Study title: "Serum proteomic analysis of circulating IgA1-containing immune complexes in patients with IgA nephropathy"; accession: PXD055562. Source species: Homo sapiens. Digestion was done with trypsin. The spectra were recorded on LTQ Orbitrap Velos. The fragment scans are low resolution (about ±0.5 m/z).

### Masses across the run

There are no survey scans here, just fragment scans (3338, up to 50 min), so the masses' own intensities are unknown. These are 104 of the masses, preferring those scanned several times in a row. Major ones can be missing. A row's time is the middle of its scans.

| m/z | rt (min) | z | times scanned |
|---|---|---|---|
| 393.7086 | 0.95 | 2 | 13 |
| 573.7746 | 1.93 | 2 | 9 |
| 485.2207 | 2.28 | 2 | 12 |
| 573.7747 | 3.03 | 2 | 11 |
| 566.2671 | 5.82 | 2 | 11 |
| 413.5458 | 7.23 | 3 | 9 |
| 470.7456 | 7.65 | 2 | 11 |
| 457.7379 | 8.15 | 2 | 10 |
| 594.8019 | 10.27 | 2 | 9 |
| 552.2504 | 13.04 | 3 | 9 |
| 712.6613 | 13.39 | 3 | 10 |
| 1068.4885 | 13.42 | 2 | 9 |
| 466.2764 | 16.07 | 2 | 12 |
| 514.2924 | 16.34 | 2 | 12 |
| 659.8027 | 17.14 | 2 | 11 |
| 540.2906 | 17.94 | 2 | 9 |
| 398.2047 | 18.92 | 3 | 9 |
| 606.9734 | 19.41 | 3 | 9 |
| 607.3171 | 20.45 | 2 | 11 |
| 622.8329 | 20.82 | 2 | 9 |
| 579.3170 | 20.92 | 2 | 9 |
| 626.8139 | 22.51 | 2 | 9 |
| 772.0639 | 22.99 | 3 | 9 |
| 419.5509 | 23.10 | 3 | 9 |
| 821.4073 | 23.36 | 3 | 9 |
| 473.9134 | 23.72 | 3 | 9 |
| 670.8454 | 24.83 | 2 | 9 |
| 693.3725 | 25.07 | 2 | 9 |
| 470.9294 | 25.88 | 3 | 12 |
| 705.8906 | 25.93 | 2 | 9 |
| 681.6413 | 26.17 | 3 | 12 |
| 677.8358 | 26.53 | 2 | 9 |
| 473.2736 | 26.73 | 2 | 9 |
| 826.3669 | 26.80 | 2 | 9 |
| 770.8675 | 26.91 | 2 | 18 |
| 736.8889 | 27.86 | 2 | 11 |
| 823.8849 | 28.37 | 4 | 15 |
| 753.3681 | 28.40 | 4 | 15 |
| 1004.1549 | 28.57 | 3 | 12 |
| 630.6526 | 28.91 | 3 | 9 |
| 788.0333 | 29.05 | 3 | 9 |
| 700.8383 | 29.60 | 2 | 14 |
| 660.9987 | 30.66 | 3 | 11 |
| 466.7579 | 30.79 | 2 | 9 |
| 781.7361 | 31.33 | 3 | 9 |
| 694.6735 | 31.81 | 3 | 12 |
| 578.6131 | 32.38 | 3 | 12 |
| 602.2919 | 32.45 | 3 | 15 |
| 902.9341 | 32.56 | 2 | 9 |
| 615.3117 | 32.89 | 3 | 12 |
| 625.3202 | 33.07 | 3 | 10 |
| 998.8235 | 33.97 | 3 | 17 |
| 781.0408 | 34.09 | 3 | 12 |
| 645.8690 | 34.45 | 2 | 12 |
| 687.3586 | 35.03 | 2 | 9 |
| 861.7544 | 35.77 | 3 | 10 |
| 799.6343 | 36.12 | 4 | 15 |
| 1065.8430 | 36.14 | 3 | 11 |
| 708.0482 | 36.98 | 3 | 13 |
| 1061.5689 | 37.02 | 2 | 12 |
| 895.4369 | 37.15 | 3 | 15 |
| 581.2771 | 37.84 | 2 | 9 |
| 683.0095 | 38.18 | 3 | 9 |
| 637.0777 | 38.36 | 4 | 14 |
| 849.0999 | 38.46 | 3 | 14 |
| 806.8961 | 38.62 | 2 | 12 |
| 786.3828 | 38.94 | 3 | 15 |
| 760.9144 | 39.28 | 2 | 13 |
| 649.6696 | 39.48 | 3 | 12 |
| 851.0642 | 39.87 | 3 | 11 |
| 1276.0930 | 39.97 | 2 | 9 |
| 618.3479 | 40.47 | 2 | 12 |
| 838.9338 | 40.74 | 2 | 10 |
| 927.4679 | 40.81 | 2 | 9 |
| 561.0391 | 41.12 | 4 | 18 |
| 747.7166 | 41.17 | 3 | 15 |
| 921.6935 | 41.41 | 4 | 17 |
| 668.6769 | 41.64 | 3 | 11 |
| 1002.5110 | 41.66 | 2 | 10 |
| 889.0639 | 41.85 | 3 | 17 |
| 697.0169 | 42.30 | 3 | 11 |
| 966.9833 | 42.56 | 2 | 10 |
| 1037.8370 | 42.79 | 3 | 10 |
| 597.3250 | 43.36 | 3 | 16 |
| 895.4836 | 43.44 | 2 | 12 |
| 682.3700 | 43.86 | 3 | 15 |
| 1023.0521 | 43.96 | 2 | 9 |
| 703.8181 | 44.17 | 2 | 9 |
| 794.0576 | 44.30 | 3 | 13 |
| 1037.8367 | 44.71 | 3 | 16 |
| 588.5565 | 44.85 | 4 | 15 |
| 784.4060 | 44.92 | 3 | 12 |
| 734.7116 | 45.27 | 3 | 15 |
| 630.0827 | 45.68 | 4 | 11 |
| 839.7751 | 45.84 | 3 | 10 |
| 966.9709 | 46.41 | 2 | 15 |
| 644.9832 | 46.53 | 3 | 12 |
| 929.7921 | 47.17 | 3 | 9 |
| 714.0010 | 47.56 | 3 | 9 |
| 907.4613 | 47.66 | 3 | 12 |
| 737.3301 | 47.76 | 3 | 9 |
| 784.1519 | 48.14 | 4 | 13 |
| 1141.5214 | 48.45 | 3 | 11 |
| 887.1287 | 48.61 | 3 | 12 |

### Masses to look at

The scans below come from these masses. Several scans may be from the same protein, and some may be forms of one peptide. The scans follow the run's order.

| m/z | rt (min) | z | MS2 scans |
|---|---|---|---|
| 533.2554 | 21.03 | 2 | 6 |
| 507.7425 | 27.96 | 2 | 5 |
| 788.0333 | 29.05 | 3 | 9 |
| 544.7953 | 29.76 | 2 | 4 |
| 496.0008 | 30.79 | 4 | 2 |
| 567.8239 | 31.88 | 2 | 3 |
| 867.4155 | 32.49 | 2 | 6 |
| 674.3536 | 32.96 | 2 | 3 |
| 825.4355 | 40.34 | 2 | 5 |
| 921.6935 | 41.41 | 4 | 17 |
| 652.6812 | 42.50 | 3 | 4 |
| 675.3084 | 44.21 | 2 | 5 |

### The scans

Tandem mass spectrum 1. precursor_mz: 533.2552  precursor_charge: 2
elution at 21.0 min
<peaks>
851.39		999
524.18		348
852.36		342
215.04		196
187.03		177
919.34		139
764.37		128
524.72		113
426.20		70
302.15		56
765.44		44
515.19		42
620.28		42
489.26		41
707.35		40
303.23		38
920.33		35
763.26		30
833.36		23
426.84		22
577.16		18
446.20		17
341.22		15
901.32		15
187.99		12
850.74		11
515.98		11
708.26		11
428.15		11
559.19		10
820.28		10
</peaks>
Ion assignments: 303.23 is y3+ +GVK; 489.26 is y4+ +W; 620.28 is y5+ +M; 707.35 is y6+ +S; 764.37 is y7+ +G; 851.39 is y8+ +S; 426.20 is y8++; 215.04 is b2+ +DV; 302.15 is b3+ +S; 446.20 is b5+ +GS; 577.16 is b6+ +M; 763.26 is b7+ +W; 820.28 is b8+ +G; 919.34 is b9+ +V; 833.36 is y8-H2O+; 428.15 is b5-H2O+; 559.19 is b6-H2O+; 901.32 is b9-H2O+; 187.03 is a2+; 524.18 is p-H2O++; 708.26 is y6+ M+1; 765.44 is y7+ M+1; 852.36 is y8+ M+1; 920.33 is b9+ M+1
Best candidate: DVSGSMWGVK (0.99)
From: Inter-alpha-trypsin inhibitor heavy chain H2 (ITIH2, P19823)

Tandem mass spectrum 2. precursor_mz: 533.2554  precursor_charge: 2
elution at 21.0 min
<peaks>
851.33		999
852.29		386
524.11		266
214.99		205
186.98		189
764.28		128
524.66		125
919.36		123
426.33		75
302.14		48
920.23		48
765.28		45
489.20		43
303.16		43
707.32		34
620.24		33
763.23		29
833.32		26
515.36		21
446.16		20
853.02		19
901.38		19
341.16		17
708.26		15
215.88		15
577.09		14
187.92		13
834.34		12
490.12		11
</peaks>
The same precursor as scan 1 and at about the same time. Recurring here: scan 1's b9+, y3+, y4+, y5+, y6+, y7+, y8+ and y8++.
Ion assignments: 303.16 is y3+ +GVK; 489.20 is y4+ +W; 620.24 is y5+ +M; 707.32 is y6+ +S; 764.28 is y7+ +G; 851.33 is y8+ +S; 426.33 is y8++; 214.99 is b2+ +DV; 302.14 is b3+ +S; 446.16 is b5+ +GS; 763.23 is b7+ +MW; 919.36 is b9+ +GV; 833.32 is y8-H2O+; 186.98 is a2+; 524.11 is p-H2O++; 490.12 is y4+ M+1; 708.26 is y6+ M+1; 765.28 is y7+ M+1; 852.29 is y8+ M+1; 920.23 is b9+ M+1
Best candidate: DVSGSMWGVK (0.99)
From: Inter-alpha-trypsin inhibitor heavy chain H2 (ITIH2, P19823)

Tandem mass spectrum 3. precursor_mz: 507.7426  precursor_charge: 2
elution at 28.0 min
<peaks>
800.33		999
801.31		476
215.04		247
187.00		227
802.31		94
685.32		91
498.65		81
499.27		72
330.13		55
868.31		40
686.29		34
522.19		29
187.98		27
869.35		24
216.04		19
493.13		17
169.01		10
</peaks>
Ion assignments: 522.19 is y4+; 685.32 is y5+ +Y; 800.33 is y6+ +D; 215.04 is b2+ +DV; 330.13 is b3+ +D; 493.13 is b4+ +Y; 868.31 is b7+ +DFL; 187.00 is a2+; 498.65 is p-H2O++; 686.29 is y5+ M+1; 801.31 is y6+ M+1; 869.35 is b7+ M+1
Best candidate: DVDYDFLK (0.99)
From: Inter-alpha-trypsin inhibitor heavy chain H2 (ITIH2, P19823)

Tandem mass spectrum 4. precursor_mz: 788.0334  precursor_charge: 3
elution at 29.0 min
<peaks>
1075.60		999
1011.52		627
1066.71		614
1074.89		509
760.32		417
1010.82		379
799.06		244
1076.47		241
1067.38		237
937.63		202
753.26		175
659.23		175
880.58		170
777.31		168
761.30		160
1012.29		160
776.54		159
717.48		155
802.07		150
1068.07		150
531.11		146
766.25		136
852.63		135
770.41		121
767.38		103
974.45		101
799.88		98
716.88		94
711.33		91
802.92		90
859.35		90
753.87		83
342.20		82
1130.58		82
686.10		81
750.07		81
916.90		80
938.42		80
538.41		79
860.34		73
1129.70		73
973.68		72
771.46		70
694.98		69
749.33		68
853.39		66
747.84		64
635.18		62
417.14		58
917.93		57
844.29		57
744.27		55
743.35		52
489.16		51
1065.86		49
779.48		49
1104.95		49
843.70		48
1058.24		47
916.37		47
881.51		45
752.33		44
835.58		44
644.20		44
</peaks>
Ion assignments: 417.14 is y3+ +NFH; 531.11 is y4+ +N; 659.23 is y5+ +Q; 760.32 is y6+ +T; 859.35 is y7+ +V; 974.45 is y8+ +D; 538.41 is y9++ +T; 799.06 is y14++; 880.58 is y15++ +Y; 937.63 is y16++ +N; 1010.82 is y17++ +F; 1074.89 is y18++ +Q; 342.20 is b3+ +NVQ; 489.16 is b4+ +F; 766.25 is b6+ +NY; 644.20 is b11++; 694.98 is b12++ +T; 752.33 is b13++ +D; 802.07 is b14++ +V; 852.63 is b15++ +T; 916.90 is b16++ +Q; 973.68 is b17++ +N; 749.33 is b6-NH3+; 750.07 is y19+++ or y13++; 761.30 is y6+ M+1
Best candidate: NVQFNYPHTSVTDVTQNNFH (0.99)
From: Inter-alpha-trypsin inhibitor heavy chain H2 (ITIH2, P19823)

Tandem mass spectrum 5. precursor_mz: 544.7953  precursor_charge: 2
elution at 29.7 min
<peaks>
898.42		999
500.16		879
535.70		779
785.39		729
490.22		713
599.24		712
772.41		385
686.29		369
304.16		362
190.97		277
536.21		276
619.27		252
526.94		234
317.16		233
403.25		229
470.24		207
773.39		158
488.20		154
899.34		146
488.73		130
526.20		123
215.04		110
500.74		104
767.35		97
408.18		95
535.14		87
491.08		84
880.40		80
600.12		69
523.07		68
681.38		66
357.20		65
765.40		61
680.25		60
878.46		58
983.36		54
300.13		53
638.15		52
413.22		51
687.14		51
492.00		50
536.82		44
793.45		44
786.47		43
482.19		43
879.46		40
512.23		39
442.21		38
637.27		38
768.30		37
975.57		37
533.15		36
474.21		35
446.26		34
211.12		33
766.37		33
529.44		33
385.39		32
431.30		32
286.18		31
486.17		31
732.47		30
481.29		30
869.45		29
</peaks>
Ion assignments: 190.97 is y2+ +TA; 304.16 is y3+ +I; 403.25 is y4+ +V; 490.22 is y5+ +S; 619.27 is y6+ +E; 732.47 is y7+ +I; 975.57 is y9+ +DQ; 357.20 is b3+ +LDQ; 470.24 is b4+ +I; 599.24 is b5+ +E; 686.29 is b6+ +S; 785.39 is b7+ +V; 898.42 is b8+ +I; 286.18 is y3-H2O+; 211.12 is b2-H2O+; 767.35 is b7-H2O+; 880.40 is b8-H2O+; 442.21 is a4+; 535.70 is p-H2O++; 491.08 is y5+ M+1; 600.12 is b5+ M+1; 687.14 is b6+ M+1; 786.47 is b7+ M+1; 899.34 is b8+ M+1
Best candidate: LDQIESVITA (0.99)
From: Inter-alpha-trypsin inhibitor heavy chain H2 (ITIH2, P19823)

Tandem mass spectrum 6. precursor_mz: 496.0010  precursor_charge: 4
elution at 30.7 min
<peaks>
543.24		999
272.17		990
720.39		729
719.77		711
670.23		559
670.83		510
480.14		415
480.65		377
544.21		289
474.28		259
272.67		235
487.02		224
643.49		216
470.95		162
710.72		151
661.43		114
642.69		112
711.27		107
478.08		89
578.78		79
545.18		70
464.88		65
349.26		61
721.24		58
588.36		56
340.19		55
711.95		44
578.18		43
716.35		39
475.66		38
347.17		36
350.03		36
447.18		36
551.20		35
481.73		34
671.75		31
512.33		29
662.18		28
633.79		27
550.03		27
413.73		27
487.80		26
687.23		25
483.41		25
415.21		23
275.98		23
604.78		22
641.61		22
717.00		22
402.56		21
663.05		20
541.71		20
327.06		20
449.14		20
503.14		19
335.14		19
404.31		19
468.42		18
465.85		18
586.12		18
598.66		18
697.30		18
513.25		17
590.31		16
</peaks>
Ion assignments: 347.17 is y3+ +ISK; 543.24 is y5+ +PV; 272.17 is y5++; 478.08 is y13+++; 670.23 is b12++; 719.77 is b13++ +V; 661.43 is b12-H2O++; 642.69 is y12++ or y6+; 544.21 is y5+ M+1
Best candidate: HVPDTFEGHFDGVPVISK (0.99)
From: Inter-alpha-trypsin inhibitor heavy chain H2 (ITIH2, P19823)

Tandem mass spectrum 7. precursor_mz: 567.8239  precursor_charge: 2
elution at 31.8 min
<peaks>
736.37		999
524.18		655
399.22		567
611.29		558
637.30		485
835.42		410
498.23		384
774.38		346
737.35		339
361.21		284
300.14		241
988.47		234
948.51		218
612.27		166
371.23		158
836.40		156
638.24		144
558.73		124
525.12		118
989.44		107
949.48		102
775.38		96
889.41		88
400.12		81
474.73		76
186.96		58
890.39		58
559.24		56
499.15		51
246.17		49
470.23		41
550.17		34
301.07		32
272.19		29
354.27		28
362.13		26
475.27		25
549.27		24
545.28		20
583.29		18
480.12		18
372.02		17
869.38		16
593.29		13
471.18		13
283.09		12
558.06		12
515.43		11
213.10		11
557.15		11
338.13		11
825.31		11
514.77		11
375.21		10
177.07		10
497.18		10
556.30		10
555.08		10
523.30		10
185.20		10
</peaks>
Ion assignments: 246.17 is y2+ +VK; 361.21 is y3+ +D; 524.18 is y4+ +Y; 637.30 is y5+ +L; 736.37 is y6+ +V; 835.42 is y7+ +V; 948.51 is y8+ +L; 474.73 is y8++; 186.96 is b2+ +GE; 300.14 is b3+ +L; 399.22 is b4+ +V; 498.23 is b5+ +V; 611.29 is b6+ +L; 774.38 is b7+ +Y; 889.41 is b8+ +D; 988.47 is b9+ +V; 272.19 is a3+; 371.23 is a4+; 470.23 is a5+; 558.73 is p-H2O++; 362.13 is y3+ M+1; 400.12 is b4+ M+1; 499.15 is b5+ M+1; 525.12 is y4+ M+1; 612.27 is b6+ M+1; 638.24 is y5+ M+1; 737.35 is y6+ M+1; 775.38 is b7+ M+1; 836.40 is y7+ M+1; 890.39 is b8+ M+1; 949.48 is y8+ M+1; 989.44 is b9+ M+1
Best candidate: GELVVLYDVK (0.99)
From: Inter-alpha-trypsin inhibitor heavy chain H2 (ITIH2, P19823)

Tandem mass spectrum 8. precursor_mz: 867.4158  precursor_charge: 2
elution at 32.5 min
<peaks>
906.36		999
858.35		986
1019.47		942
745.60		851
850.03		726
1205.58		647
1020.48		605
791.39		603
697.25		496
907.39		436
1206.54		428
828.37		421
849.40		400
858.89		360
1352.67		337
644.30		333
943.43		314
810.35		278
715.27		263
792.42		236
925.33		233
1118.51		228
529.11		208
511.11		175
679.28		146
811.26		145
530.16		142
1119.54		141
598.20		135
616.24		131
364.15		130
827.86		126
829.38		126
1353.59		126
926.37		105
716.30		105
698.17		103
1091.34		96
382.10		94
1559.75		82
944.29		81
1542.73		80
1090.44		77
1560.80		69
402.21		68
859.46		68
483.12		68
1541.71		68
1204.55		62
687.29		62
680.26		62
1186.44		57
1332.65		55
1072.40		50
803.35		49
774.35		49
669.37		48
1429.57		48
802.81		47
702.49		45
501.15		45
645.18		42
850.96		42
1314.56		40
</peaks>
Ion assignments: 402.21 is y3+ +NIR; 644.30 is y5+ +NQ; 791.39 is y6+ +F; 906.36 is y7+ +D; 1019.47 is y8+ +I; 1118.51 is y9+ +V; 1205.58 is y10+ +S; 1352.67 is y11+ +F; 745.60 is y12++ +H; 803.35 is y13++ +D; 382.10 is b3+ +EDH; 529.11 is b4+ +F; 616.24 is b5+ +S; 715.27 is b6+ +V; 828.37 is b7+ +I; 943.43 is b8+ +D; 1090.44 is b9+ +F; 1204.55 is b10+ +N; 1332.65 is b11+ +Q; 1559.75 is b13+ +NI; 774.35 is y6-NH3+; 364.15 is b3-H2O+; 511.11 is b4-H2O+; 598.20 is b5-H2O+; 697.25 is b6-H2O+; 810.35 is b7-H2O+; 925.33 is b8-H2O+; 1072.40 is b9-H2O+; 1186.44 is b10-H2O+; 1314.56 is b11-H2O+; 1429.57 is b12-NH3+; 1541.71 is b13-H2O+; 1542.73 is b13-NH3+; 501.15 is a4+; 687.29 is a6+; 858.35 is p-H2O++; 645.18 is y5+ M+1; 698.17 is b6-H2O+ M+1; 716.30 is b6+ M+1; 792.42 is y6+ M+1; 811.26 is b7-H2O+ M+1; 829.38 is b7+ M+1; 907.39 is y7+ M+1; 926.37 is b8-H2O+ M+1; 944.29 is b8+ M+1; 1020.48 is y8+ M+1; 1119.54 is y9+ M+1; 1206.54 is y10+ M+1; 1353.59 is y11+ M+1; 1560.80 is b13+ M+1
Best candidate: EDHFSVIDFNQNIR (0.99)
From: Inter-alpha-trypsin inhibitor heavy chain H2 (ITIH2, P19823)

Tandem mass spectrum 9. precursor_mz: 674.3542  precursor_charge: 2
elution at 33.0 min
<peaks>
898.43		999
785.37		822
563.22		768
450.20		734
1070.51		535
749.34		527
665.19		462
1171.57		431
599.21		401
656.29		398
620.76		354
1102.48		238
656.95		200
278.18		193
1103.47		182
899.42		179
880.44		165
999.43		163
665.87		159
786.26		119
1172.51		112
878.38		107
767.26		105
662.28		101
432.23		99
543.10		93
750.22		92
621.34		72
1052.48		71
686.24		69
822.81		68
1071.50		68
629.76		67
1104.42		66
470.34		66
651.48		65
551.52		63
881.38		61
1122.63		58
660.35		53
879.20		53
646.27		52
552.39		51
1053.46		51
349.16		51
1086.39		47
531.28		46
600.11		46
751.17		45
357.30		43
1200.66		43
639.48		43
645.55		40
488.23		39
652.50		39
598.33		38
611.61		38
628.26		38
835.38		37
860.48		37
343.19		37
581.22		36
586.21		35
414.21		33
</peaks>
Against scan 5, this peptide measures about 259.12 Da heavier. Shared peaks include scan 5's b4+, b5+, b6+, b7+ and b8+. Shifted by that mass: scan 5's y2+ to 450.20 (y5+ here), y3+ to 563.22 (y6+ here), y4+ to 662.28 (y7+ here), y5+ to 749.34 (y8+ here), y6+ to 878.38 (y9+ here).
Ion assignments: 278.18 is y3+ +TSA; 349.16 is y4+ +A; 450.20 is y5+ +T; 563.22 is y6+ +I; 662.28 is y7+ +V; 749.34 is y8+ +S; 878.38 is y9+ +E; 470.34 is b4+; 599.21 is b5+ +E; 686.24 is b6+ +S; 785.37 is b7+ +V; 898.43 is b8+ +I; 999.43 is b9+ +T; 1070.51 is b10+ +A; 1171.57 is b11+ +T; 432.23 is y5-H2O+; 860.48 is y9-H2O+; 1102.48 is y11-NH3+; 581.22 is b5-H2O+; 767.26 is b7-H2O+; 880.44 is b8-H2O+; 1052.48 is b10-H2O+; 665.19 is p-H2O++; 600.11 is b5+ M+1; 750.22 is y8+ M+1; 786.26 is b7+ M+1; 879.20 is y9+ M+1; 899.42 is b8+ M+1; 1071.50 is b10+ M+1; 1103.47 is y11-NH3+ M+1; 1172.51 is b11+ M+1
Best candidate: LDQIESVITATSA (0.99)
From: Inter-alpha-trypsin inhibitor heavy chain H2 (ITIH2, P19823)

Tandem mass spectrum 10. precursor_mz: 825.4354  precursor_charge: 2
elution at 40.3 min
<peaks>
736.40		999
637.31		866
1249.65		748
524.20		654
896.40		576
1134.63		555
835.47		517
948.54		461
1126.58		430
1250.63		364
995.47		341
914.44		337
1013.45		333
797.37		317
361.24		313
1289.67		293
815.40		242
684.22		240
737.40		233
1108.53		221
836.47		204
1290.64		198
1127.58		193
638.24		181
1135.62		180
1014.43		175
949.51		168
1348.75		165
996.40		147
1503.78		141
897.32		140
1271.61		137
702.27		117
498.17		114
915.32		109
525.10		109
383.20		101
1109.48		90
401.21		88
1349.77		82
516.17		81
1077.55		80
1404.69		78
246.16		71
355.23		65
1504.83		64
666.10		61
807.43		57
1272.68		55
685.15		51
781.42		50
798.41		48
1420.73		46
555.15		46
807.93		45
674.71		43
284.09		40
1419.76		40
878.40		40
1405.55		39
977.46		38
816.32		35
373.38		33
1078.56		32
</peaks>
Against scan 7, this peptide measures about 515.22 Da heavier. The peaks in common include scan 7's y2+, y3+, y4+, y5+, y6+, y7+ and y8+. Moved by the same mass: that scan's b2+ to 702.27 (b7+ here), b3+ to 815.40 (b8+ here), b4+ to 914.44 (b9+ here), b5+ to 1013.45 (b10+ here), b6+ to 1126.58 (b11+ here).
Ion assignments: 246.16 is y2+ +VK; 361.24 is y3+ +D; 524.20 is y4+ +Y; 637.31 is y5+ +L; 736.40 is y6+ +V; 835.47 is y7+ +V; 948.54 is y8+ +L; 1077.55 is y9+ +E; 1134.63 is y10+ +G; 1249.65 is y11+ +D; 1348.75 is y12+ +V; 674.71 is y12++; 1419.76 is y13+ +A; 401.21 is b4+; 516.17 is b5+ +D; 702.27 is b7+ +GE; 815.40 is b8+ +L; 914.44 is b9+ +V; 1013.45 is b10+ +V; 1126.58 is b11+ +L; 1289.67 is b12+ +Y; 1404.69 is b13+ +D; 1503.78 is b14+ +V; 284.09 is b3-H2O+; 383.20 is b4-H2O+; 498.17 is b5-H2O+; 555.15 is b6-H2O+; 684.22 is b7-H2O+; 797.37 is b8-H2O+; 896.40 is b9-H2O+; 995.47 is b10-H2O+; 1108.53 is b11-H2O+; 1271.61 is b12-H2O+; 525.10 is y4+ M+1; 638.24 is y5+ M+1; 685.15 is b7-H2O+ M+1; 737.40 is y6+ M+1; 798.41 is b8-H2O+ M+1; 836.47 is y7+ M+1; 897.32 is b9-H2O+ M+1; 915.32 is b9+ M+1; 949.51 is y8+ M+1; 996.40 is b10-H2O+ M+1; 1014.43 is b10+ M+1; 1078.56 is y9+ M+1; 1109.48 is b11-H2O+ M+1; 1127.58 is b11+ M+1; 1135.62 is y10+ M+1; 1250.63 is y11+ M+1; 1272.68 is b12-H2O+ M+1; 1290.64 is b12+ M+1; 1349.77 is y12+ M+1; 1405.55 is b13+ M+1; 1504.83 is b14+ M+1
Best candidate: ETAVDGELVVLYDVK (0.99)
From: Inter-alpha-trypsin inhibitor heavy chain H2 (ITIH2, P19823)

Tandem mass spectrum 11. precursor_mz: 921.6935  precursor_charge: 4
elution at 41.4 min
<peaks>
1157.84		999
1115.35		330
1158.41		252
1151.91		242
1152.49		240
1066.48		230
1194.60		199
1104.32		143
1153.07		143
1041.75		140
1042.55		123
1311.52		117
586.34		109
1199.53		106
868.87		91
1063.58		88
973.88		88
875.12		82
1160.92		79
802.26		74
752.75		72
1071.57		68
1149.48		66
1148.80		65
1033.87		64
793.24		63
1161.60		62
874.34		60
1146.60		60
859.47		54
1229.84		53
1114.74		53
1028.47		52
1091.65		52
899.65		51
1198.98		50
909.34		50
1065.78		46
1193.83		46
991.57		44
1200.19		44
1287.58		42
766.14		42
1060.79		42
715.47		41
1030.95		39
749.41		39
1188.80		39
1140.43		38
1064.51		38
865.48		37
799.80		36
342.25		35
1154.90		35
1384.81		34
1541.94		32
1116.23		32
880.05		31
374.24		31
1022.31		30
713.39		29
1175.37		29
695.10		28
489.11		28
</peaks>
Against scan 4, this peptide measures about 1321.67 Da heavier. Recurring here: that scan's b3+ and b4+. Shifted by that mass, divided by the ion's charge: scan 4's y9++ to 1199.53 (y22++ here).
Ion assignments: 374.24 is y4+; 586.34 is y6+ +IV; 715.47 is y7+ +E; 859.47 is y9+ +GS; 1063.58 is y11+ +FG; 1041.75 is y19++; 1148.80 is y21++ +DV; 1199.53 is y22++ +T; 1115.35 is y30+++; 1157.84 is y31+++ +Q; 342.25 is b3+ +NVQ; 489.11 is b4+ +F; 1287.58 is b11+; 1311.52 is b22++; 1384.81 is b23++ +F; 973.88 is b17++ or y27+++; 1104.32 is b19++ or b29+++; 1064.51 is y11+ M+1
Best candidate: NVQFNYPHTSVTDVTQNNFHNYFGGSEIVVAGK (0.99)
From: Inter-alpha-trypsin inhibitor heavy chain H2 (ITIH2, P19823)

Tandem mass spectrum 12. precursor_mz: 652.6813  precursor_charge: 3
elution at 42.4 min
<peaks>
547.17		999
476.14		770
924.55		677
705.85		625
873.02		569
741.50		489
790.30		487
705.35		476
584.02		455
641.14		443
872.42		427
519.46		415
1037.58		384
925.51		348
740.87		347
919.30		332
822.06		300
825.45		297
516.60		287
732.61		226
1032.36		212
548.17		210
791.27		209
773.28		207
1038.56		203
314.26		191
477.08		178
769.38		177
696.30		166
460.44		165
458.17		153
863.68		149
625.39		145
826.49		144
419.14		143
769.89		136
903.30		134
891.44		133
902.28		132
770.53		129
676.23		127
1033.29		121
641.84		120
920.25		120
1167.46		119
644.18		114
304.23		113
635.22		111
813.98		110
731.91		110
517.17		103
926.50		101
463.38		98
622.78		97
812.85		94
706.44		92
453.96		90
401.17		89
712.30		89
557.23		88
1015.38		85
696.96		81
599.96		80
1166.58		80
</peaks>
Ion assignments: 304.23 is y2+ +ER; 419.14 is y3+ +D; 476.14 is y4+ +G; 547.17 is y5+ +A; 676.23 is y6+ +E; 790.30 is y7+ +N; 919.30 is y8+ +E; 1032.36 is y9+ +I; 516.60 is y9++; 622.78 is y11++ +LV; 822.06 is y15++; 872.42 is y16++ +T; 314.26 is b3+ +IVT; 625.39 is b6+ +PLT; 712.30 is b7+ +S; 825.45 is b8+ +L; 924.55 is b9+ +V; 1037.58 is b10+ +I; 519.46 is b10++; 1166.58 is b11+ +E; 584.02 is b11++; 641.14 is b12++ +N; 705.85 is b13++ +E; 740.87 is b14++ +A; 769.38 is b15++ +G; 891.44 is b17++ +DE; 458.17 is y4-H2O+; 902.28 is y8-NH3+; 1015.38 is y9-NH3+; 453.96 is b9-H2O++; 696.30 is b13-H2O++; 731.91 is b14-H2O++; 773.28 is y7-NH3+ or y14++; 477.08 is y4+ M+1; 548.17 is y5+ M+1; 791.27 is y7+ M+1; 826.49 is b8+ M+1; 920.25 is y8+ M+1; 925.51 is b9+ M+1; 1033.29 is y9+ M+1; 1038.56 is b10+ M+1
Best candidate: IVTPLTSLVIENEAGDER (0.99)
From: Inter-alpha-trypsin inhibitor heavy chain H2 (ITIH2, P19823)

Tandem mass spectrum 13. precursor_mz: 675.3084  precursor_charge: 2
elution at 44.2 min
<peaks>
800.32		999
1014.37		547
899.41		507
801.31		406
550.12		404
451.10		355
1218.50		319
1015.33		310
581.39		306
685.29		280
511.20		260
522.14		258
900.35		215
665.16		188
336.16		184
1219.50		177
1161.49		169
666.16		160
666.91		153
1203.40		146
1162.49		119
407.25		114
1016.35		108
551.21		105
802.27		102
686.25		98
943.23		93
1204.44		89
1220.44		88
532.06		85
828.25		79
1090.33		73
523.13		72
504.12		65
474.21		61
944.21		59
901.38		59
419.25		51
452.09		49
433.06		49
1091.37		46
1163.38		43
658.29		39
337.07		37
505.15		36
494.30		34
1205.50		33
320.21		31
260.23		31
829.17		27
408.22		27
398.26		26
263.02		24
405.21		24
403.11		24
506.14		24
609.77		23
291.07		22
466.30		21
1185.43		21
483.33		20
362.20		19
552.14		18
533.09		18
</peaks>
Relative to scan 3, this peptide measures about 335.13 Da heavier. The peaks in common include that scan's y4+, y5+ and y6+. Shifted by that mass: that scan's b2+ to 550.12 (b5+ here), b3+ to 665.16 (b6+ here), b4+ to 828.25 (b7+ here), b7+ to 1203.40 (b10+ here).
Ion assignments: 260.23 is y2+ +LK; 407.25 is y3+ +F; 522.14 is y4+ +D; 685.29 is y5+ +Y; 800.32 is y6+ +D; 899.41 is y7+ +V; 1014.37 is y8+ +D; 1161.49 is y9+ +F; 581.39 is y9++; 1218.50 is y10+ +G; 609.77 is y10++; 336.16 is b3+ +MGF; 451.10 is b4+ +D; 550.12 is b5+ +V; 665.16 is b6+ +D; 828.25 is b7+ +Y; 943.23 is b8+ +D; 1090.33 is b9+ +F; 1203.40 is b10+ +L; 433.06 is b4-H2O+; 532.06 is b5-H2O+; 1185.43 is b10-H2O+; 408.22 is y3+ M+1; 452.09 is b4+ M+1; 523.13 is y4+ M+1; 533.09 is b5-H2O+ M+1; 551.21 is b5+ M+1; 686.25 is y5+ M+1; 801.31 is y6+ M+1; 829.17 is b7+ M+1; 900.35 is y7+ M+1; 944.21 is b8+ M+1; 1015.33 is y8+ M+1; 1091.37 is b9+ M+1; 1162.49 is y9+ M+1; 1204.44 is b10+ M+1; 1219.50 is y10+ M+1
Best candidate: MGFDVDYDFLK (0.99)
From: Inter-alpha-trypsin inhibitor heavy chain H2 (ITIH2, P19823)

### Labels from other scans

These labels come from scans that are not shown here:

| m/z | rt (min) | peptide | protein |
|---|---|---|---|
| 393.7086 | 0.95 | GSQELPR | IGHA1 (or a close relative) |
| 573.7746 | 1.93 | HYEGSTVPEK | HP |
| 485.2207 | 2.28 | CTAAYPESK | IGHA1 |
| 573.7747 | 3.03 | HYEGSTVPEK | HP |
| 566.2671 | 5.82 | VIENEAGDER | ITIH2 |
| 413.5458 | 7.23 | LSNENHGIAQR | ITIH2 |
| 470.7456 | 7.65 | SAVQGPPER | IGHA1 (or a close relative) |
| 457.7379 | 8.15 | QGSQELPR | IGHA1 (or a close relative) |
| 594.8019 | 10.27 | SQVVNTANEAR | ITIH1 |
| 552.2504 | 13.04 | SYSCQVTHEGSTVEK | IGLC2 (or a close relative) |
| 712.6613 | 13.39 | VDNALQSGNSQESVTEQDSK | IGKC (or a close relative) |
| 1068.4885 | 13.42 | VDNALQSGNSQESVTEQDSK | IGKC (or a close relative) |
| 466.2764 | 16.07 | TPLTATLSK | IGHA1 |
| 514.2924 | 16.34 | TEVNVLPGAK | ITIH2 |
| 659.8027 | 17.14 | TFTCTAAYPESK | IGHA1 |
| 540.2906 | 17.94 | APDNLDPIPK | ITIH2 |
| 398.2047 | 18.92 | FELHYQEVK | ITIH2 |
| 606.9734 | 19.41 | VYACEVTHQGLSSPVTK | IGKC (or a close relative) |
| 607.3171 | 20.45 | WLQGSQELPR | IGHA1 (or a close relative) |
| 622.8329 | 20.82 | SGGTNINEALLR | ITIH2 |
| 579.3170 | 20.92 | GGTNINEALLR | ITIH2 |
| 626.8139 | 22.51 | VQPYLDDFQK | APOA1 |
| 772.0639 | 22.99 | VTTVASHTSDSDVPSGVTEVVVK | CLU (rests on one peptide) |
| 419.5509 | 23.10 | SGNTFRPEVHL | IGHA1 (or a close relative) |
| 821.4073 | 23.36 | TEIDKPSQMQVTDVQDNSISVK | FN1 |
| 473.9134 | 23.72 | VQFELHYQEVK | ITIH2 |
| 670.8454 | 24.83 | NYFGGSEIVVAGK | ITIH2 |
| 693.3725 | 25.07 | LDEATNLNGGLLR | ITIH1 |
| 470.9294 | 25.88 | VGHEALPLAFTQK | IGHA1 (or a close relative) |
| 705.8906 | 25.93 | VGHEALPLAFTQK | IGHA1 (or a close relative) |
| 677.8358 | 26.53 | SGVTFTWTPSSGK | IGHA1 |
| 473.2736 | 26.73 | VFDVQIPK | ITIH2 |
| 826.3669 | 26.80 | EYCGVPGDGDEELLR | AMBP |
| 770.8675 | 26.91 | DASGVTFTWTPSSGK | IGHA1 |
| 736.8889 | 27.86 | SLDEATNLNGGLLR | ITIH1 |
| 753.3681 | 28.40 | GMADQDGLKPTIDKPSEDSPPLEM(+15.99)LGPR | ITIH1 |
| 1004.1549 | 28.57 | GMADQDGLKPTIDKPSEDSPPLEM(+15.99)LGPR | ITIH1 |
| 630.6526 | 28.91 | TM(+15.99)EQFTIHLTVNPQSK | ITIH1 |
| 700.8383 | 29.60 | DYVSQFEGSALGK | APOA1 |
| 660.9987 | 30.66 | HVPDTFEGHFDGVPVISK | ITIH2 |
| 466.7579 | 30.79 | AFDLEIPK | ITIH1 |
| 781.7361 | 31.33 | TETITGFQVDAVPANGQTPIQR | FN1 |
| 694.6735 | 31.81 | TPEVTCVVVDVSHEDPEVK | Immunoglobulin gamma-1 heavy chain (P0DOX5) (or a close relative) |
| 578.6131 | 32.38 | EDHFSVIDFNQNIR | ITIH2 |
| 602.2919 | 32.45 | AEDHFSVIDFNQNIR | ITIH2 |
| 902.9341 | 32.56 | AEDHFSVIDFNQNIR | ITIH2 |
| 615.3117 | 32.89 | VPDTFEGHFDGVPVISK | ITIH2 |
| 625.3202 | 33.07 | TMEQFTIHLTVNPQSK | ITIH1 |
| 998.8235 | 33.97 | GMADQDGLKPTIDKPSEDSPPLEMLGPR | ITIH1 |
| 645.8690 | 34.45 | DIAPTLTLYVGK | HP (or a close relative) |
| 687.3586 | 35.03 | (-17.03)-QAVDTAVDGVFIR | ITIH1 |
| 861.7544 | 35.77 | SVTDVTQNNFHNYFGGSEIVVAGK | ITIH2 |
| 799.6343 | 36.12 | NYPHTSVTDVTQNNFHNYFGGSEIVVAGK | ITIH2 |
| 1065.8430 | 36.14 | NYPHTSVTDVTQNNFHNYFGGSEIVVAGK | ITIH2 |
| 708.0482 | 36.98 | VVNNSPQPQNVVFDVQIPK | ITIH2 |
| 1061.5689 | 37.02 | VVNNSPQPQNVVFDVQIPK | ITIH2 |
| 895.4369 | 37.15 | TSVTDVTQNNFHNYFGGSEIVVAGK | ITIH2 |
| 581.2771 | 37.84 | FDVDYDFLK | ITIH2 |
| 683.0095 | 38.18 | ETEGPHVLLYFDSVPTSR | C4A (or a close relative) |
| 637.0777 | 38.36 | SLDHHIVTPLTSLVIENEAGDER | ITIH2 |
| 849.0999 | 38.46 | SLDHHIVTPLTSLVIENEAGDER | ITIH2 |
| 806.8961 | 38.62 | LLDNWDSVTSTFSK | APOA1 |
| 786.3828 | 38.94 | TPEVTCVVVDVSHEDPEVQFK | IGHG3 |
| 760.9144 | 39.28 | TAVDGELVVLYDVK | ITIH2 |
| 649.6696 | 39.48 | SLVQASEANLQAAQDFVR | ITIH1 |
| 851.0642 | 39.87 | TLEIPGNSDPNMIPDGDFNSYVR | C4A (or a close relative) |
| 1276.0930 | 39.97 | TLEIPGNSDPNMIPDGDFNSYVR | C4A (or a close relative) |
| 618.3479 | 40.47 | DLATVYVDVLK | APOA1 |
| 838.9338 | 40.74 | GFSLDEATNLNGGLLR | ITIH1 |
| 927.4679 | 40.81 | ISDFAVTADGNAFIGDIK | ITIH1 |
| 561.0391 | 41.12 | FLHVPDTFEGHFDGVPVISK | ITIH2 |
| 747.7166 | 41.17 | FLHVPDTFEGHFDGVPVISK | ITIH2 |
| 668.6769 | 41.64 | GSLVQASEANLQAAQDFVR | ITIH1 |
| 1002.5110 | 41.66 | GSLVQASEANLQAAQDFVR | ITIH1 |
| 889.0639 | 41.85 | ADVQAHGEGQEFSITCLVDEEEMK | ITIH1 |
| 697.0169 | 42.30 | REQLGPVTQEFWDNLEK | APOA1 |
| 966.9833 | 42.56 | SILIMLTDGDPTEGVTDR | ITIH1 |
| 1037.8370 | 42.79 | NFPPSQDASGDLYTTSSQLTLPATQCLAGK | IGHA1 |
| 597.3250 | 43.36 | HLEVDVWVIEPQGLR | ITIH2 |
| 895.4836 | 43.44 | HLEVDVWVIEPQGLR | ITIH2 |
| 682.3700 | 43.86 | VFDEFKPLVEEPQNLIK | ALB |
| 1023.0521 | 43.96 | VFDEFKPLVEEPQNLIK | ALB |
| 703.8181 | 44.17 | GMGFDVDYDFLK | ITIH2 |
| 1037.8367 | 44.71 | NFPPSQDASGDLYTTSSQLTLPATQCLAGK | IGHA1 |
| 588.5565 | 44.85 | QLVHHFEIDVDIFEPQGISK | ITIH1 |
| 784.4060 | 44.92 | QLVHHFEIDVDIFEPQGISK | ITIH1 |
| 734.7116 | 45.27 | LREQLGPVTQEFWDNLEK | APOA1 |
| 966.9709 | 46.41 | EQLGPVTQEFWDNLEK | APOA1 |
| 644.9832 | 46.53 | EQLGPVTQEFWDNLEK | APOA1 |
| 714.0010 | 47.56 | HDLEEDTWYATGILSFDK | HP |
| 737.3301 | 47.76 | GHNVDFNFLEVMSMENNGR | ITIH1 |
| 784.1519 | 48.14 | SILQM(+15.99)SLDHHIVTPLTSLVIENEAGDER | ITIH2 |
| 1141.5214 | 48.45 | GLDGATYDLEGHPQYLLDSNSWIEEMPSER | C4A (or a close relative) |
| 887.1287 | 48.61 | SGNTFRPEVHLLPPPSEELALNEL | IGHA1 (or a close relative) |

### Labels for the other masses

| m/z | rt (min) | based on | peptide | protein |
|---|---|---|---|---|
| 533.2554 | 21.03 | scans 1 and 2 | DVSGSMWGVK | ITIH2 |
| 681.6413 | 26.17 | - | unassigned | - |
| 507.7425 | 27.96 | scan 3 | DVDYDFLK | ITIH2 |
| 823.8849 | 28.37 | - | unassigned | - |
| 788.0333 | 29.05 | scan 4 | NVQFNYPHTSVTDVTQNNFH | ITIH2 |
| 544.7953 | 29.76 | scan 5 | LDQIESVITA | ITIH2 |
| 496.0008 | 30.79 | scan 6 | HVPDTFEGHFDGVPVISK | ITIH2 |
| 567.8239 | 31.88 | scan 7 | GELVVLYDVK | ITIH2 |
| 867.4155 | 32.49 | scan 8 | EDHFSVIDFNQNIR | ITIH2 |
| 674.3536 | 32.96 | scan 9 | LDQIESVITATSA | ITIH2 |
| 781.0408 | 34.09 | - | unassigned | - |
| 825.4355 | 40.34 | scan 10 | ETAVDGELVVLYDVK | ITIH2 |
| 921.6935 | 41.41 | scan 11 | NVQFNYPHTSVTDVTQNNFHNYFGGSEIVVAGK | ITIH2 |
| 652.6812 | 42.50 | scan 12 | IVTPLTSLVIENEAGDER | ITIH2 |
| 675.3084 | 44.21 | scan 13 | MGFDVDYDFLK | ITIH2 |
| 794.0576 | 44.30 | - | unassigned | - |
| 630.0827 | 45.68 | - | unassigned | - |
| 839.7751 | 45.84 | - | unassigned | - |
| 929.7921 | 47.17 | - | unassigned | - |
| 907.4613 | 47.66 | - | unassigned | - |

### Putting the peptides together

- Scans 1, 2, 3, 4, 5, 6, 7, 8, 9, 10, 11, 12 and 13: 12 peptides of Inter-alpha-trypsin inhibitor heavy chain H2 (ITIH2, P19823). These scans cover residues 225-242, 266-280, 316-325, 343-356, 453-463, 500-532, 538-550 and 621-638 of its 946 residues.